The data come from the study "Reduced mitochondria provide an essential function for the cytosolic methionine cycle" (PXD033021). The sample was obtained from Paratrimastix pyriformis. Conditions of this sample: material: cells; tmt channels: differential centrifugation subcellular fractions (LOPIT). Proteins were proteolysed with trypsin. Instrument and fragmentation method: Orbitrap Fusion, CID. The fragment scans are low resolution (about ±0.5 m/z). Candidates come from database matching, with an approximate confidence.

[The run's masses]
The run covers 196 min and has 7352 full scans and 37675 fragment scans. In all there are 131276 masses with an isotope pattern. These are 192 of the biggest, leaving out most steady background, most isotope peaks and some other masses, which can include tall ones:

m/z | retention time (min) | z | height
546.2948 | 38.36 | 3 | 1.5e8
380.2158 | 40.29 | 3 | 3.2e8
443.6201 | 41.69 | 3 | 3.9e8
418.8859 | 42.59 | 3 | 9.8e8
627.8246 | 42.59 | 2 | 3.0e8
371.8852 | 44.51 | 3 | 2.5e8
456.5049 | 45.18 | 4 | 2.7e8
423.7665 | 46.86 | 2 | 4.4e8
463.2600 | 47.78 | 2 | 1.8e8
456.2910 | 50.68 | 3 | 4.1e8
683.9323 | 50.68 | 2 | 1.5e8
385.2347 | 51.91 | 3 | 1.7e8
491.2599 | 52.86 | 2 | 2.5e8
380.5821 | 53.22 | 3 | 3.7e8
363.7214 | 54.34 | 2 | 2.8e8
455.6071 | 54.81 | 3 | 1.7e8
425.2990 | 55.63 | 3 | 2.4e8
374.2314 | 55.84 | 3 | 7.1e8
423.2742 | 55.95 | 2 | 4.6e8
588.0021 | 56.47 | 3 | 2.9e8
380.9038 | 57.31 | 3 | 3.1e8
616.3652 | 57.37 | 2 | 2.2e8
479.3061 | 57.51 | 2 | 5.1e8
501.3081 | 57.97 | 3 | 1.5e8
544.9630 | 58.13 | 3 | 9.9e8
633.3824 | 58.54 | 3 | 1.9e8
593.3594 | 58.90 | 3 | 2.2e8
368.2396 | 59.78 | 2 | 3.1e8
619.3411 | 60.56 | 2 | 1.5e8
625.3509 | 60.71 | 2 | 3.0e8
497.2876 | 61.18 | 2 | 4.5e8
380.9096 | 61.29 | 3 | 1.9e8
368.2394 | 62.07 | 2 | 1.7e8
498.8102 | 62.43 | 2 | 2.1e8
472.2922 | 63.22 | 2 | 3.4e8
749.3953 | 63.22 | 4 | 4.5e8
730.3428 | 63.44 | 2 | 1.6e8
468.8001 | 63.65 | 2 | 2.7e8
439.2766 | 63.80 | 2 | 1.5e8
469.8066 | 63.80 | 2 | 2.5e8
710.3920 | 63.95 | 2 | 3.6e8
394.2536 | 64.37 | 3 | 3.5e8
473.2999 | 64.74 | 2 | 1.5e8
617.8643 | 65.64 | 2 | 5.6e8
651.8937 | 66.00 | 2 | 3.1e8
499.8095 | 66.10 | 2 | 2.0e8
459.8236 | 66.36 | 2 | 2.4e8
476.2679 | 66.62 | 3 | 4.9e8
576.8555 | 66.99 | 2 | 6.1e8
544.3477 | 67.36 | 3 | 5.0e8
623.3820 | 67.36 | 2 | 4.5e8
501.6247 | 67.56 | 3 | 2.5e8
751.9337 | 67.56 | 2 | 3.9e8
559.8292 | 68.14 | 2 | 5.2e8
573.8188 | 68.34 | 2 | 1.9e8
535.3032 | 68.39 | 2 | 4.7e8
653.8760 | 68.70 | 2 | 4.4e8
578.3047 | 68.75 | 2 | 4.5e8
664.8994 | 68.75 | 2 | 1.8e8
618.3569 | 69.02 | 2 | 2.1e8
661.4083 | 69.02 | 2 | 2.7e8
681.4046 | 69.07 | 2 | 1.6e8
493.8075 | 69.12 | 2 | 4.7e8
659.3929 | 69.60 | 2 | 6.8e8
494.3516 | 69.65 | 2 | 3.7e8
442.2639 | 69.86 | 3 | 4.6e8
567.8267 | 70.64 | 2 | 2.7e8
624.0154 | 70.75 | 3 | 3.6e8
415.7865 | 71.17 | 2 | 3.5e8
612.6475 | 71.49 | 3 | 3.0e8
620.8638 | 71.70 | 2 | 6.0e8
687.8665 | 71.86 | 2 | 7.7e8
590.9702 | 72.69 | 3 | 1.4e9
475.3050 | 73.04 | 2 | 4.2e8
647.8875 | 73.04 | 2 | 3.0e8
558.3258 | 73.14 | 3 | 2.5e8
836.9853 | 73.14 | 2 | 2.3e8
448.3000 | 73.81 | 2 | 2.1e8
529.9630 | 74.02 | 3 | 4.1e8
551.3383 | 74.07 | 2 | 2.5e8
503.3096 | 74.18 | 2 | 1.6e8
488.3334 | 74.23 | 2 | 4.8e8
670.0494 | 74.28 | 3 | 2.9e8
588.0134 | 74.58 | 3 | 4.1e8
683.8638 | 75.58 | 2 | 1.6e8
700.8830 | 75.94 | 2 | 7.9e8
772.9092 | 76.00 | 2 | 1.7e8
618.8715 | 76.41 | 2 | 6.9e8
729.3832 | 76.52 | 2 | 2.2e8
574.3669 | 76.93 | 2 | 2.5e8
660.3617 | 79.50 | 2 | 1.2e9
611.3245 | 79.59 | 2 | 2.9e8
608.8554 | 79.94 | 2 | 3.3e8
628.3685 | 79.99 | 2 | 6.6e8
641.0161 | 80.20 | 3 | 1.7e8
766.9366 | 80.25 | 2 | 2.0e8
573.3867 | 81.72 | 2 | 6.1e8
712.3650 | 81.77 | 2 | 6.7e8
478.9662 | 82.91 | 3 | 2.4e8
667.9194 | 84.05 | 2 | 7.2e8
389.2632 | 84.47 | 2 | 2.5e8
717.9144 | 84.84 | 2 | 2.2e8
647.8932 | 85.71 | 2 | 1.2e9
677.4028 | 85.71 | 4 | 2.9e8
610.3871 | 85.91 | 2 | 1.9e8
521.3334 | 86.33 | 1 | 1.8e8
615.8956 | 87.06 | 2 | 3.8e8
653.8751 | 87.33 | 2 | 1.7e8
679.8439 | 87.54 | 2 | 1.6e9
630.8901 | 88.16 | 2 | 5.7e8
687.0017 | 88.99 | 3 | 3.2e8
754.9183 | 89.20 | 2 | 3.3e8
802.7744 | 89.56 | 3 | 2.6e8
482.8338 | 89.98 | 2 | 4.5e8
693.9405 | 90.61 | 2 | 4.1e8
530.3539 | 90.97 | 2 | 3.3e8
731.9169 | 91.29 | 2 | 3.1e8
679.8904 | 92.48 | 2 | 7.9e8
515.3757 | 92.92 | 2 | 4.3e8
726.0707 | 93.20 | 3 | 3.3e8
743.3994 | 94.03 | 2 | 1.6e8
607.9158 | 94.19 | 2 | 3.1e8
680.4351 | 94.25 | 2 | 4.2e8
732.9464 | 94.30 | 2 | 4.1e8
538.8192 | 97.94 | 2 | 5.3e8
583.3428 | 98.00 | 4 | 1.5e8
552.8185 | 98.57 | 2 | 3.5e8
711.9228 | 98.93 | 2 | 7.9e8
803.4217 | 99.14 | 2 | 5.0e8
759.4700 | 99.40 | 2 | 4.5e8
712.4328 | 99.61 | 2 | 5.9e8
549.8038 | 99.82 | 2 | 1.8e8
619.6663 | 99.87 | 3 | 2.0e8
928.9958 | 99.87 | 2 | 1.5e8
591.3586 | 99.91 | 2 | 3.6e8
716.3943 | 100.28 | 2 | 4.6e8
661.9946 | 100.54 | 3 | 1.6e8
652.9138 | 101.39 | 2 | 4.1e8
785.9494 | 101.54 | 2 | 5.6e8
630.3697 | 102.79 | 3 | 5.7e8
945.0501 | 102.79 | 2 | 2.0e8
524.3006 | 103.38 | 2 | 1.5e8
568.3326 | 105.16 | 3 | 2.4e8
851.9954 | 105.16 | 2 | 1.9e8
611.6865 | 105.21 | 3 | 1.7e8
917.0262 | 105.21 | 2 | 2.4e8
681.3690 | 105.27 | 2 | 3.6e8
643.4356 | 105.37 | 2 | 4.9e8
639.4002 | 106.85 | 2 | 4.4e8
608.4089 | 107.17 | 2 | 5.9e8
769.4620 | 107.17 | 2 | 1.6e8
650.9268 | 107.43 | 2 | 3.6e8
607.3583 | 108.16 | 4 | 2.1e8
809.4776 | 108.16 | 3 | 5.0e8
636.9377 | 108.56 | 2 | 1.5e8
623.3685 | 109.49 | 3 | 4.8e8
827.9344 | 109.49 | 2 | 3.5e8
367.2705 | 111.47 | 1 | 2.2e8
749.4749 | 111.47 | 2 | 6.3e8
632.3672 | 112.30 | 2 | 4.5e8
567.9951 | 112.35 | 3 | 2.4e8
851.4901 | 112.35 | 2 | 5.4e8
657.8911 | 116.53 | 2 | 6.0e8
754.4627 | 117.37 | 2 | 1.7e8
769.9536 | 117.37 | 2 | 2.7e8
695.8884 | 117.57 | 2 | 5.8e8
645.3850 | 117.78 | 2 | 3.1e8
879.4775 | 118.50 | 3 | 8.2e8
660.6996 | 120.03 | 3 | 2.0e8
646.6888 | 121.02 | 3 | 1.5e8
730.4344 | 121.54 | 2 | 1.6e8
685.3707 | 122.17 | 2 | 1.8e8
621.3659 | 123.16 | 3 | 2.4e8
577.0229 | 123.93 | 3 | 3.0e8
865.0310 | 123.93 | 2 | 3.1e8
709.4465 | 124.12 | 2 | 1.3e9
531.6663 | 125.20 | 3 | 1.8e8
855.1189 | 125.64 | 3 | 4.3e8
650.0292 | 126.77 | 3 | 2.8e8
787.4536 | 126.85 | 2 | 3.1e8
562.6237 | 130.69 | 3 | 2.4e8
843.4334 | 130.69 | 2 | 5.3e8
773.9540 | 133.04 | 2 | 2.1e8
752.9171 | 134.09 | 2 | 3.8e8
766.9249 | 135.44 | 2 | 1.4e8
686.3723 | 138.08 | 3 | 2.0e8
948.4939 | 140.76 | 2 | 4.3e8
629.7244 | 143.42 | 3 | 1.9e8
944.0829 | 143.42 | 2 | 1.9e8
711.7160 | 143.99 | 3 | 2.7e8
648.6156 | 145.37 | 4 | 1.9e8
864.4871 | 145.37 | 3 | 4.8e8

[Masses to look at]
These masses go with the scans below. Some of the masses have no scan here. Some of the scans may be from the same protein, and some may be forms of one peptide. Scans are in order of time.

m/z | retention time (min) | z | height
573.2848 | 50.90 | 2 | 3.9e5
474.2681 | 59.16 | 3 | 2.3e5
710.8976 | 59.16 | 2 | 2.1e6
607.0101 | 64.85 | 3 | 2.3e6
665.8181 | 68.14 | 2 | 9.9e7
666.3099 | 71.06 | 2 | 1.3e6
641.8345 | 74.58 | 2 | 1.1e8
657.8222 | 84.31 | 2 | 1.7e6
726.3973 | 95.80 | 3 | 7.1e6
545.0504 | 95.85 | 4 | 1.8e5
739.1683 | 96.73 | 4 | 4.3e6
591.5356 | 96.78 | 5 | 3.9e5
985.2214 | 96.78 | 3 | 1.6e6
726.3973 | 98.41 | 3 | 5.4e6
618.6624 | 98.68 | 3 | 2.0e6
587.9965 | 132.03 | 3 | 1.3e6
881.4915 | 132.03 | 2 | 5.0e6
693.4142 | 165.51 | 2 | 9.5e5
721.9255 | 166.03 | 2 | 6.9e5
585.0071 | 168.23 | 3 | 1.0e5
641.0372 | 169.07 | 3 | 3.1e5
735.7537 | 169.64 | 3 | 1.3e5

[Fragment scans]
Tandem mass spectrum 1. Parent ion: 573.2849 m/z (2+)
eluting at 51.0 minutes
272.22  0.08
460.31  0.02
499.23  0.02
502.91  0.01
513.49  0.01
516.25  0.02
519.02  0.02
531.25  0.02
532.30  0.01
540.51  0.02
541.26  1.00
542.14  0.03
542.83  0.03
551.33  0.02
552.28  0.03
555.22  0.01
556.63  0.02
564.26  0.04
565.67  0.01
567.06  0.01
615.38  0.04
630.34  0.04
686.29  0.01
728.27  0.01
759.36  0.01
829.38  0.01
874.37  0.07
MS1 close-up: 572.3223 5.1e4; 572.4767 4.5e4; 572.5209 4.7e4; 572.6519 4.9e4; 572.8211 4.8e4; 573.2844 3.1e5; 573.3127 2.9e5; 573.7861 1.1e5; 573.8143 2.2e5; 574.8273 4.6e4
Peak labels: 272.22 = y2, 516.25 = y4, 615.38 = y5, 531.25 = b5, 630.34 = b6, 759.36 = b7, 874.37 = b8, 564.26 = prec-H2O++
Likeliest peptide: VGC[Carbamidomethyl]TIVEDPR, 99%

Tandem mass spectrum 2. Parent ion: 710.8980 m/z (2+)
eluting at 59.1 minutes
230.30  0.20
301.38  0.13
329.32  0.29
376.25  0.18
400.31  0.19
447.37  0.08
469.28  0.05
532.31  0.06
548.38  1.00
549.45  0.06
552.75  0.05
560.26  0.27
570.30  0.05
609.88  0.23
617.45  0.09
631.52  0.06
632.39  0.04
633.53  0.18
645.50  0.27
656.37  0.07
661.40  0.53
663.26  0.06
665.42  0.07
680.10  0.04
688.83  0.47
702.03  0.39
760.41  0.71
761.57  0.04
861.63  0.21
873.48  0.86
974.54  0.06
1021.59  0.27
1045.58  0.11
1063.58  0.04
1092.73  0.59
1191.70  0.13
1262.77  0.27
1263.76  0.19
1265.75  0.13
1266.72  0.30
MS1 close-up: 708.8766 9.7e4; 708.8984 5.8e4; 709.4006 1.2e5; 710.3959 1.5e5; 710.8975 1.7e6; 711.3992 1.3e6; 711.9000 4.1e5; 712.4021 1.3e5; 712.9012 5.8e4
Peak labels: 376.25 = y1, 447.37 = y2, 548.38 = y3, 760.41 = y5, 861.63 = y6, 1021.59 = y7, 1092.73 = y8, 329.32 = b1, 400.31 = b2, 560.26 = b3, 661.40 = b4, 873.48 = b6, 974.54 = b7, 1045.58 = b8, 645.50 = y4-H2O, 301.38 = a1, 532.31 = a3, 702.03 = prec-H2O++, 549.45 = y3 iso1, 761.57 = y5 iso1
Likeliest peptide: [TMT6plex]-VAC[Carbamidomethyl]TPDTAK[TMT6plex], 99%

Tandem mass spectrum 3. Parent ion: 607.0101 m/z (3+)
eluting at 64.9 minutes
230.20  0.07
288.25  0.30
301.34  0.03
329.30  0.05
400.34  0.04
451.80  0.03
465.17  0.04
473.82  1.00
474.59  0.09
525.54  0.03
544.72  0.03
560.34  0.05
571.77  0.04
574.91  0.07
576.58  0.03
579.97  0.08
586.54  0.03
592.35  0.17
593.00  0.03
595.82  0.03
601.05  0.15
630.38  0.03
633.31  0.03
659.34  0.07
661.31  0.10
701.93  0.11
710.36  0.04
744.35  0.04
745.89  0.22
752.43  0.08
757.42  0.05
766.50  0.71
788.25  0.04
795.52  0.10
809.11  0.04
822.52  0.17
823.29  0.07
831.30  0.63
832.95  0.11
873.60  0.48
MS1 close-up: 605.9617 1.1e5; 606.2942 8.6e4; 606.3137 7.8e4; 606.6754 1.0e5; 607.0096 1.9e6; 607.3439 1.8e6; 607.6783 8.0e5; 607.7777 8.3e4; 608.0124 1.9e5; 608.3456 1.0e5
Relative to scan 2, this peptide measures about 398.23 Da heavier. The peaks in common include scan 2's b1, b2, b3, b4 and b6.
Peak labels: 288.25 = y2, 473.82 = y6++, 579.97 = y8++, 630.38 = y9++, 710.36 = y10++, 745.89 = y11++, 329.30 = b1, 400.34 = b2, 560.34 = b3, 661.31 = b4, 873.60 = b6, 766.50 = b10++, 301.34 = a1, 601.05 = prec-H2O+++
Likeliest peptide: [TMT6plex]-VAC[Carbamidomethyl]TPDTAK[TMT6plex]ELR, 99%

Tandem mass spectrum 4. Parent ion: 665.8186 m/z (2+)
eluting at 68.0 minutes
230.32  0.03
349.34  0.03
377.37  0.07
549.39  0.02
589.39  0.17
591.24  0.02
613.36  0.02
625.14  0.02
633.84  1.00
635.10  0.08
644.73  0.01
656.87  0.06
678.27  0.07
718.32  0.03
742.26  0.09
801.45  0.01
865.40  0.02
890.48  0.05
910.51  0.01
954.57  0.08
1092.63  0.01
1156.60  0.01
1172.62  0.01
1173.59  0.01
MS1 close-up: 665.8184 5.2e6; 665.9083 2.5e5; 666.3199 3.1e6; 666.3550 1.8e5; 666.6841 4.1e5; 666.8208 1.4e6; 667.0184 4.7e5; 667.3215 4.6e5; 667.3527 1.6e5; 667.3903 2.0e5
Peak labels: 742.26 = y5, 954.57 = y7, 377.37 = b1, 589.39 = b3, 718.32 = b4, 865.40 = b5, 1156.60 = b7, 349.34 = a1, 656.87 = prec-H2O++
Likeliest peptide: [TMT6plex]-FPDEM[Oxidation]YQR, 99%

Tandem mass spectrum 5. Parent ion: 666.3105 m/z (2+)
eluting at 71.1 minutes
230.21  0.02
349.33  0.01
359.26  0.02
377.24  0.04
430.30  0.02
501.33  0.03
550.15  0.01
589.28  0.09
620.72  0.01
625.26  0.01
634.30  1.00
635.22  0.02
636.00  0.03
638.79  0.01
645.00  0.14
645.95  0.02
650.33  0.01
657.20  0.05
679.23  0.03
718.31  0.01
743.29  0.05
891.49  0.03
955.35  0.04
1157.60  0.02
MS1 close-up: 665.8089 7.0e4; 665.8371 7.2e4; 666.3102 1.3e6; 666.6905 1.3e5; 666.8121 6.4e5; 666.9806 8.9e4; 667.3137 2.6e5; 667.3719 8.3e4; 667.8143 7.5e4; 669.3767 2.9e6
Relative to scan 4, this peptide measures about 0.98 Da heavier. Recurring here: that scan's b1, b3 and b4.
Peak labels: 743.29 = y5, 955.35 = y7, 377.24 = b1, 589.28 = b3, 718.31 = b4, 657.20 = prec-H2O++
Likeliest peptide: [TMT6plex]-FPDEM[Oxidation]YQ[Deamidated]R, 70%

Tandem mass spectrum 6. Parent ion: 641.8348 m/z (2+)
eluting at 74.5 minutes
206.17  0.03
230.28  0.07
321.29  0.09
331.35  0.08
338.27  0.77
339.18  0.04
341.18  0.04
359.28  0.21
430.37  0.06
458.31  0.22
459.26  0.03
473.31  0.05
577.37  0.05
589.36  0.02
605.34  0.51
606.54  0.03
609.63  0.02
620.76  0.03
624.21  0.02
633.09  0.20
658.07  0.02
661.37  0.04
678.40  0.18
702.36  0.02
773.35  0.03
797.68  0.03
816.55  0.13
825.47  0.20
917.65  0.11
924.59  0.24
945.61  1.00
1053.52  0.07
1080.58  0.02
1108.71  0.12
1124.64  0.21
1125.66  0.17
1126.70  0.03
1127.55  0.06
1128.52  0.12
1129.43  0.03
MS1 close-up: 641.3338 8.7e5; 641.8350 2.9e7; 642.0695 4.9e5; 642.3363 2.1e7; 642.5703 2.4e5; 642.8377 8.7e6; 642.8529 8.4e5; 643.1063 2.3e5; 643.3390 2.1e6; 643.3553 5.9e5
Peak labels: 338.27 = y2, 678.40 = y5, 825.47 = y6, 924.59 = y7, 359.28 = b1, 458.31 = b2, 605.34 = b3, 702.36 = b4, 816.55 = b5, 945.61 = b6, 1108.71 = b7, 321.29 = y2-NH3, 661.37 = y5-NH3, 331.35 = a1, 430.37 = a2, 577.37 = a3, 917.65 = a6, 1080.58 = a7, 633.09 = prec-H2O++, 459.26 = b2 iso1
Likeliest peptide: [TMT6plex]-EVFPNEYR, 99%

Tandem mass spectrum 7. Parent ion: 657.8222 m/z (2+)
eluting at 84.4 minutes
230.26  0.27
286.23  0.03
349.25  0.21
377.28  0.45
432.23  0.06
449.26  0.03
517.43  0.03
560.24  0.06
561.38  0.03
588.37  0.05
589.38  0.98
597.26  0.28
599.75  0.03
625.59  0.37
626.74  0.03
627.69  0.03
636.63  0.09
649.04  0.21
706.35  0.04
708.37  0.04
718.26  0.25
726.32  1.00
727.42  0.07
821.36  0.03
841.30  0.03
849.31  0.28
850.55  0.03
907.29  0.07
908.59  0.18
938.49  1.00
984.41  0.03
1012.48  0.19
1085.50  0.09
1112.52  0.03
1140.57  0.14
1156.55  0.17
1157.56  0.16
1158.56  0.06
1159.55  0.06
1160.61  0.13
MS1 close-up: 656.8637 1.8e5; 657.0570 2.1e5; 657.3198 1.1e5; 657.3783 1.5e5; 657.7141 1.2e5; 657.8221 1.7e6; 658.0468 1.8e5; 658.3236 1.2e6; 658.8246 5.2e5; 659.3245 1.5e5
Compared with scan 4, the neutral mass is about 15.99 Da lighter. Shared peaks include scan 4's b1, b3 and b4. Moved by the same mass: scan 4's b5 to 849.31, b7 to 1140.57, y5 to 726.32, y7 to 938.49.
Peak labels: 597.26 = y4, 726.32 = y5, 841.30 = y6, 938.49 = y7, 377.28 = b1, 589.38 = b3, 718.26 = b4, 849.31 = b5, 1012.48 = b6, 1140.57 = b7, 286.23 = y2-NH3, 449.26 = y3-NH3, 708.37 = y5-H2O, 349.25 = a1, 821.36 = a5, 984.41 = a6, 1112.52 = a7, 649.04 = prec-H2O++, 727.42 = y5 iso1
Likeliest peptide: [TMT6plex]-FPDEMYQR, 99%

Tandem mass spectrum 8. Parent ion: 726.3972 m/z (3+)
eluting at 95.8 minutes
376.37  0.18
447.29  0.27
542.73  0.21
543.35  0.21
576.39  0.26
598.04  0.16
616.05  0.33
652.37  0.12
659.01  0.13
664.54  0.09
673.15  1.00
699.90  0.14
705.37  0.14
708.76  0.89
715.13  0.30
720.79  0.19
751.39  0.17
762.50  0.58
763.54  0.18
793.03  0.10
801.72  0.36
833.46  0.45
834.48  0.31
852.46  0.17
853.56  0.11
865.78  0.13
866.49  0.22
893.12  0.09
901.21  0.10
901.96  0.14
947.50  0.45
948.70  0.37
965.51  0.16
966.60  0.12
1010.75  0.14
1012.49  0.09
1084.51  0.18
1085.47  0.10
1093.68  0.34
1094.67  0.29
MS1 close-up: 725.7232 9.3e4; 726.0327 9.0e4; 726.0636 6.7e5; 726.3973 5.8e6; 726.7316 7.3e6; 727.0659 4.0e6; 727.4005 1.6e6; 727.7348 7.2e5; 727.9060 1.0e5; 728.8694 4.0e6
Peak labels: 376.37 = y1, 447.29 = y2, 576.39 = y3, 705.37 = y4, 762.50 = y5, 833.46 = y6, 947.50 = y7, 1084.51 = y8, 542.73 = y8++, 901.21 = y15++, 652.37 = b4, 751.39 = b5, 852.46 = b6, 965.51 = b7, 1093.68 = b8, 616.05 = b9++, 673.15 = b10++, 708.76 = b11++, 801.72 = b13++, 901.96 = b15++, 720.79 = prec-H2O+++, 834.48 = y6 iso1, 853.56 = b6 iso1, 966.60 = b7 iso1, 1085.47 = y8 iso1, 1094.67 = b8 iso1
Likeliest peptide: [TMT6plex]-FGFAVTIQHNAGEQ[Deamidated]AK[TMT6plex], 99%

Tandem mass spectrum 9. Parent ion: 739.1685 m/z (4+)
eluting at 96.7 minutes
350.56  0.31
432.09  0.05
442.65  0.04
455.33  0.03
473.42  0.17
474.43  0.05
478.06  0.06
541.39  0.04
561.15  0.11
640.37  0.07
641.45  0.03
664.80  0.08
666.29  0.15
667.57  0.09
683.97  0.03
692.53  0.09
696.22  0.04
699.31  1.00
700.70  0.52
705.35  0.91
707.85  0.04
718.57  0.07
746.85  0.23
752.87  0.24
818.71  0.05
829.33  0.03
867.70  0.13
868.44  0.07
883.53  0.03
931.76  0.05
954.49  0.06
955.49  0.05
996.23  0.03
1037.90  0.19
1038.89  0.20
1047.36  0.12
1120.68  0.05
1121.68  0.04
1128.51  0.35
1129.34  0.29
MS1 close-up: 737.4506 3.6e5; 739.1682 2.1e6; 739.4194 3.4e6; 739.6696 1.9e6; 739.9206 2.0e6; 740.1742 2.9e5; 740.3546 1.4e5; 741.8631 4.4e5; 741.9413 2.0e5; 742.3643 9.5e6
Peak labels: 473.42 = y2, 699.31 = y4, 350.56 = y4++, 667.57 = y13+++, 541.39 = b3, 640.37 = b4, 883.53 = b6, 954.49 = b7, 705.35 = b9++, 867.70 = b12++, 931.76 = b13++, 996.23 = b14++, 1128.51 = b16++, 455.33 = y2-H2O, 1037.90 = b15-H2O++ or b15-NH3++, 474.43 = y2 iso1, 641.45 = b4 iso1, 955.49 = b7 iso1
Likeliest peptide: [TMT6plex]-TPLVQDAPK[TMT6plex]PEVQETYPEPK[TMT6plex], 99%

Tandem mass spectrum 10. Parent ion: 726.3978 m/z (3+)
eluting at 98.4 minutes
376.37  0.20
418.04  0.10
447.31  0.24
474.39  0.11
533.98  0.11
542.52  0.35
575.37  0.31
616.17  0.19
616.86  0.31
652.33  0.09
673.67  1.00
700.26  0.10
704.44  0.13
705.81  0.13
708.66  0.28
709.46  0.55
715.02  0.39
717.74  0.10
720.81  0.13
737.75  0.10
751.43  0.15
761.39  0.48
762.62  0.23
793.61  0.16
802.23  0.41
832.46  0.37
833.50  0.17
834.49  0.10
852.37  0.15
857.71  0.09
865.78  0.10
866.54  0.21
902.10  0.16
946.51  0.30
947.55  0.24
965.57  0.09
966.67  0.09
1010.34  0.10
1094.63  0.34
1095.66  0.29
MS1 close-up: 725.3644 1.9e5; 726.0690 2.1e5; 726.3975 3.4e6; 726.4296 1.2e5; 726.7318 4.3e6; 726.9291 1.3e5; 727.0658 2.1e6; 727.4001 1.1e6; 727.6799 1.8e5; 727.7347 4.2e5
Same precursor as scan 8, but 3 min later. A modification may sit on another residue here, which would move the fragments between the two sites. The peaks in common include scan 8's b4, b5, b6, b7, y2 and y8++.
Peak labels: 447.31 = y2, 575.37 = y3, 704.44 = y4, 761.39 = y5, 832.46 = y6, 946.51 = y7, 542.52 = y8++, 652.33 = b4, 751.43 = b5, 852.37 = b6, 965.57 = b7, 1094.63 = b8, 673.67 = b10++, 802.23 = b13++, 376.37 = y1 or b5++, 833.50 = y6 iso1, 1095.66 = b8 iso1
Likeliest peptide: [TMT6plex]-FGFAVTIQ[Deamidated]HNAGEQAK[TMT6plex], 95%

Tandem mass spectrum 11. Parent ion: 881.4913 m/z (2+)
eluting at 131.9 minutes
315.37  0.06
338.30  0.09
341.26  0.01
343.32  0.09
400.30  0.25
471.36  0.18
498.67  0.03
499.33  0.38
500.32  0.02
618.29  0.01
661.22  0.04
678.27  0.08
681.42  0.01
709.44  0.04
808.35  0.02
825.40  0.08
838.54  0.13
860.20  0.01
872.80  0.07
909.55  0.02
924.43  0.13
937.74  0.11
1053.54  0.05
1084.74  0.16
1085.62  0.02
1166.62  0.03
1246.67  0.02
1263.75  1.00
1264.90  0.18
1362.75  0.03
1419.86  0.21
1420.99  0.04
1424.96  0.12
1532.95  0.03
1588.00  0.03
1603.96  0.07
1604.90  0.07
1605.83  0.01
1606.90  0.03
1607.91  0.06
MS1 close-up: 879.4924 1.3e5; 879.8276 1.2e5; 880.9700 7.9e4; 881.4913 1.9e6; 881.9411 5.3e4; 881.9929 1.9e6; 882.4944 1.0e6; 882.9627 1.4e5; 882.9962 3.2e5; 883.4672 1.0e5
Relative to scan 6, the neutral mass is about 479.31 Da heavier. Shared peaks include that scan's y2, y5, y6 and y7. Moved by the same mass: scan 6's b1 to 838.54 (b6 here), b2 to 937.74 (b7 here), b3 to 1084.74 (b8 here), b6 to 1424.96 (b11 here), b7 to 1588.00 (b12 here).
Peak labels: 338.30 = y2, 678.27 = y5, 825.40 = y6, 924.43 = y7, 1053.54 = y8, 1166.62 = y9, 1263.75 = y10, 1362.75 = y11, 1419.86 = y12, 343.32 = b1, 400.30 = b2, 499.33 = b3, 709.44 = b5, 838.54 = b6, 937.74 = b7, 1084.74 = b8, 1424.96 = b11, 1588.00 = b12, 661.22 = y5-NH3, 808.35 = y6-NH3, 1246.67 = y10-NH3, 315.37 = a1, 471.36 = a3, 872.80 = prec-H2O++, 500.32 = b3 iso1, 1085.62 = b8 iso1, 1264.90 = y10 iso1, 1420.99 = y12 iso1
Likeliest peptide: [TMT6plex]-IGVPLEVFPNEYR, 99%

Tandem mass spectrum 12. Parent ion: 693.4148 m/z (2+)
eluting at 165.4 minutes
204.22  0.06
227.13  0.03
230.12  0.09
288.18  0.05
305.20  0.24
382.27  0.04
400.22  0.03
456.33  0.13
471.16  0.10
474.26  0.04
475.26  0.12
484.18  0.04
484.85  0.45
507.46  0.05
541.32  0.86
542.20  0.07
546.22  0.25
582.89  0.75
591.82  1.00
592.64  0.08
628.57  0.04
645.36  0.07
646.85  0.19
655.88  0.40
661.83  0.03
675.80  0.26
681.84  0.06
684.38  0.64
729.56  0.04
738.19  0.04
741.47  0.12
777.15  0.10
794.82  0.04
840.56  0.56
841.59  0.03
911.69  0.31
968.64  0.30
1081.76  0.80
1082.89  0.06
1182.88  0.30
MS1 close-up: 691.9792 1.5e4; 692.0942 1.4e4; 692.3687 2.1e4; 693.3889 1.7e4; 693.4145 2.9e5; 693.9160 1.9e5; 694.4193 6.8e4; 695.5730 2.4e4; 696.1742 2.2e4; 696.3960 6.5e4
Peak labels: 204.22 = y2, 305.20 = y3, 475.26 = y5, 546.22 = y6, 645.36 = y7, 628.57 = b4, 741.47 = b5, 840.56 = b6, 911.69 = b7, 968.64 = b8, 1081.76 = b9, 1182.88 = b10, 288.18 = y3-NH3, 382.27 = b2-H2O, 684.38 = prec-H2O++, 841.59 = b6 iso1, 1082.89 = b9 iso1
Likeliest peptide: [TMT6plex]-VALDIVAGLTQG, 99%

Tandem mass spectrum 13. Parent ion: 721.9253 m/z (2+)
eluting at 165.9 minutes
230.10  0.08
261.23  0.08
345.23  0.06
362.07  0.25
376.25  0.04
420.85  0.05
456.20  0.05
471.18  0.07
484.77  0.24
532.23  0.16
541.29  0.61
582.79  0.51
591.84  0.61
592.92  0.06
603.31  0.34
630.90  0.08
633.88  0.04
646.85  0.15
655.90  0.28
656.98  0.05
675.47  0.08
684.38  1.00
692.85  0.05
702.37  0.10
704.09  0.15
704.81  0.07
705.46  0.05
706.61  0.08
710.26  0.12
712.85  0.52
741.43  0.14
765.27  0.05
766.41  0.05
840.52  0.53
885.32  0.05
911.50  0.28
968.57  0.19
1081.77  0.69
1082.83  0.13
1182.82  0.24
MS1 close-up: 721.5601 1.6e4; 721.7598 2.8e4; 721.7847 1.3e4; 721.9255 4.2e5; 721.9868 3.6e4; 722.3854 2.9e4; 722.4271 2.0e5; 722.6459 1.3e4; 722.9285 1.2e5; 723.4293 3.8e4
Relative to scan 12, this peptide measures about 57.02 Da heavier. Shared peaks include that scan's b5, b6, b7, b8, b9 and b10. Shifted by that mass: scan 12's y2 to 261.23 (y3 here), y3 to 362.07 (y4 here), y5 to 532.23 (y6 here), y6 to 603.31 (y7 here), y7 to 702.37 (y8 here).
Peak labels: 261.23 = y3, 362.07 = y4, 532.23 = y6, 603.31 = y7, 702.37 = y8, 741.43 = b5, 840.52 = b6, 911.50 = b7, 968.57 = b8, 1081.77 = b9, 1182.82 = b10, 345.23 = y4-NH3, 712.85 = prec-H2O++, 1082.83 = b9 iso1
Likeliest peptide: [TMT6plex]-VALDIVAGLTQGG, 99%

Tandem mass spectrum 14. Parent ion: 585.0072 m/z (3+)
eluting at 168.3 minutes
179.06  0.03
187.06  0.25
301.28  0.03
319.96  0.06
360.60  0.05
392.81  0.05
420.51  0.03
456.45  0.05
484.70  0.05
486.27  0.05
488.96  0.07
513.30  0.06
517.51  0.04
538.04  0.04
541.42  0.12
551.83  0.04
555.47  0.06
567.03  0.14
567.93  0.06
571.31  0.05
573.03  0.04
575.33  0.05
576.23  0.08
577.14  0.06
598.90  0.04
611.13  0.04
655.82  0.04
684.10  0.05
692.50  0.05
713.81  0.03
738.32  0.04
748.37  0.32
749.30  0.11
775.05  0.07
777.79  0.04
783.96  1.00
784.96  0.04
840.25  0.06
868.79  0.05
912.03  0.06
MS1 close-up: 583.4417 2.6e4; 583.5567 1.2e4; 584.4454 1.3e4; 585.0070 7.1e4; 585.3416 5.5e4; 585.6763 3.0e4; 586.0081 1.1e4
Peak labels: 187.06 = y2, 571.31 = y7, 513.30 = b3, 541.42 = b9++, 655.82 = b11++, 748.37 = b14++, 783.96 = b15++, 301.28 = a1
Likeliest peptide: [TMT6plex]-VALDIVAGLTQGGAAPA, 90%

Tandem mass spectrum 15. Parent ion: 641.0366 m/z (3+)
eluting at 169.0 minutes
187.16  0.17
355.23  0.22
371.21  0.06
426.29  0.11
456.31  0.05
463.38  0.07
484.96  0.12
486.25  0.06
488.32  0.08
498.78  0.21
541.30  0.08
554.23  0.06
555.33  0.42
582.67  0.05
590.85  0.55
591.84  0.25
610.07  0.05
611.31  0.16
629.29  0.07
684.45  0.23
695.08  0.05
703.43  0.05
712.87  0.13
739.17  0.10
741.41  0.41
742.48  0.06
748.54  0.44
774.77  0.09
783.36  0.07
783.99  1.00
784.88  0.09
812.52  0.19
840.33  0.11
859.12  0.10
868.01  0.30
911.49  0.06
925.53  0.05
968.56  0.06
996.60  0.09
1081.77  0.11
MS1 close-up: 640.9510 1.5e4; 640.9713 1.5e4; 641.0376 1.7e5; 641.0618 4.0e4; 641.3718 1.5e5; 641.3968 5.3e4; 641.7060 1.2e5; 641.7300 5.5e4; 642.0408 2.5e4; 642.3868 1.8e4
Against scan 14, this peptide measures about 168.09 Da heavier. The peaks in common include that scan's b9++, b14++, b15++ and y2.
Peak labels: 187.16 = y2, 355.23 = y4, 426.29 = y5, 554.23 = y7, 611.31 = y8, 840.33 = y10, 741.41 = b5, 911.49 = b7, 456.31 = b7++, 968.56 = b8, 484.96 = b8++, 541.30 = b9++, 684.45 = b12++, 712.87 = b13++, 748.54 = b14++, 783.99 = b15++, 868.01 = b17++, 859.12 = b17-H2O++, 812.52 = a6, 1081.77 = b9 or y13, 742.48 = b5 iso1
Likeliest peptide: [TMT6plex]-VALDIVAGLTQGGAAPAPA, 95%

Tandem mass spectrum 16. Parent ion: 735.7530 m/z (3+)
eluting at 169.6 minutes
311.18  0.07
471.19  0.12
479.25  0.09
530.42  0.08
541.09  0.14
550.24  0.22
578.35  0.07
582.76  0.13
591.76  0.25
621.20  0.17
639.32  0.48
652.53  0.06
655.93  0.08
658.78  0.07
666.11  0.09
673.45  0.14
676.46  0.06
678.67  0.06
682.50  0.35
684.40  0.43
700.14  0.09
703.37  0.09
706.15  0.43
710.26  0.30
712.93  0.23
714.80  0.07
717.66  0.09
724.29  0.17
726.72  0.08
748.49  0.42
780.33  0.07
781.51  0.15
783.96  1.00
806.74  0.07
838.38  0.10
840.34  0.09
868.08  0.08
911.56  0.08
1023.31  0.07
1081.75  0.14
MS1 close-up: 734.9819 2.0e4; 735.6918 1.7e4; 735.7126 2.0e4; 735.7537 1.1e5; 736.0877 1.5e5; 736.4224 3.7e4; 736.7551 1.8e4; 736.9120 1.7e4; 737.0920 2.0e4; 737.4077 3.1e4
Compared with scan 15, the neutral mass is about 284.15 Da heavier. Recurring here: that scan's b7, b12++, b13++, b14++, b15++ and b17++. Moved by the same mass: that scan's y2 to 471.19 (y6 here), y4 to 639.32 (y8 here), y5 to 710.26 (y9 here), y7 to 838.38 (y11 here).
Peak labels: 471.19 = y6, 639.32 = y8, 710.26 = y9, 781.51 = y10, 838.38 = y11, 840.34 = b6, 911.56 = b7, 1081.75 = b9, 655.93 = b11++, 684.40 = b12++, 712.93 = b13++, 748.49 = b14++, 783.96 = b15++, 868.08 = b17++, 621.20 = y8-H2O
Likeliest peptide: [TMT6plex]-VALDIVAGLTQGGAAPAPAAAAA, 90%

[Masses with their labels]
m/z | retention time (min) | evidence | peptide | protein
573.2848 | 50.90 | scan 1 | VGC[Carbamidomethyl]TIVEDPR | NAD(P) transhydrogenase, mitochondrial (B0F474)
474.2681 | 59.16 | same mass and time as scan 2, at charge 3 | [TMT6plex]-VAC[Carbamidomethyl]TPDTAK[TMT6plex] | NAD(P) transhydrogenase, mitochondrial (B0F474)
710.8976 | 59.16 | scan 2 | [TMT6plex]-VAC[Carbamidomethyl]TPDTAK[TMT6plex] | NAD(P) transhydrogenase, mitochondrial (B0F474)
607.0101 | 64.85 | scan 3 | [TMT6plex]-VAC[Carbamidomethyl]TPDTAK[TMT6plex]ELR | NAD(P) transhydrogenase, mitochondrial (B0F474)
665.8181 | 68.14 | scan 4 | [TMT6plex]-FPDEM[Oxidation]YQR | NAD(P) transhydrogenase, mitochondrial (B0F474)
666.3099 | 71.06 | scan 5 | [TMT6plex]-FPDEM[Oxidation]YQ[Deamidated]R (uncertain) | NAD(P) transhydrogenase, mitochondrial (B0F474), if the peptide is right
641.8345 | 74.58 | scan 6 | [TMT6plex]-EVFPNEYR | NAD(P) transhydrogenase, mitochondrial (B0F474)
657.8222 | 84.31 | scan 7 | [TMT6plex]-FPDEMYQR | NAD(P) transhydrogenase, mitochondrial (B0F474)
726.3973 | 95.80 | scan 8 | [TMT6plex]-FGFAVTIQHNAGEQ[Deamidated]AK[TMT6plex] | NAD(P) transhydrogenase, mitochondrial (B0F474)
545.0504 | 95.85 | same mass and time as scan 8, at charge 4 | [TMT6plex]-FGFAVTIQHNAGEQ[Deamidated]AK[TMT6plex] | NAD(P) transhydrogenase, mitochondrial (B0F474)
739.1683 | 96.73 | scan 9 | [TMT6plex]-TPLVQDAPK[TMT6plex]PEVQETYPEPK[TMT6plex] | NAD(P) transhydrogenase, mitochondrial (B0F474)
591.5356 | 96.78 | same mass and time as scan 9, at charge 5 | [TMT6plex]-TPLVQDAPK[TMT6plex]PEVQETYPEPK[TMT6plex] | NAD(P) transhydrogenase, mitochondrial (B0F474)
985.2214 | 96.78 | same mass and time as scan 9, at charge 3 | [TMT6plex]-TPLVQDAPK[TMT6plex]PEVQETYPEPK[TMT6plex] | NAD(P) transhydrogenase, mitochondrial (B0F474)
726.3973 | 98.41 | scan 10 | [TMT6plex]-FGFAVTIQ[Deamidated]HNAGEQAK[TMT6plex] | NAD(P) transhydrogenase, mitochondrial (B0F474)
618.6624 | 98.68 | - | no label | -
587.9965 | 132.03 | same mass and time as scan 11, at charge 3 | [TMT6plex]-IGVPLEVFPNEYR | NAD(P) transhydrogenase, mitochondrial (B0F474)
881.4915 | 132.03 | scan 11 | [TMT6plex]-IGVPLEVFPNEYR | NAD(P) transhydrogenase, mitochondrial (B0F474)
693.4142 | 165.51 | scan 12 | [TMT6plex]-VALDIVAGLTQG | NAD(P) transhydrogenase, mitochondrial (B0F474)
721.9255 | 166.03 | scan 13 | [TMT6plex]-VALDIVAGLTQGG | NAD(P) transhydrogenase, mitochondrial (B0F474)
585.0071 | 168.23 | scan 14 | [TMT6plex]-VALDIVAGLTQGGAAPA | NAD(P) transhydrogenase, mitochondrial (B0F474)
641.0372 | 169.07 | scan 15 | [TMT6plex]-VALDIVAGLTQGGAAPAPA | NAD(P) transhydrogenase, mitochondrial (B0F474)
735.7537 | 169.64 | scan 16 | [TMT6plex]-VALDIVAGLTQGGAAPAPAAAAA | NAD(P) transhydrogenase, mitochondrial (B0F474)

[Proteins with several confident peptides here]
- Scans 1, 2, 3, 4, 6, 7, 8, 9, 10, 11, 12, 13, 14, 15 and 16: 13 peptides of NAD(P) transhydrogenase, mitochondrial (PAPYR_8461, B0F474). These scans cover residues 489-511, 515-534, 537-561 and 563-596 of its 1151 residues. Scan 5 may belong here too.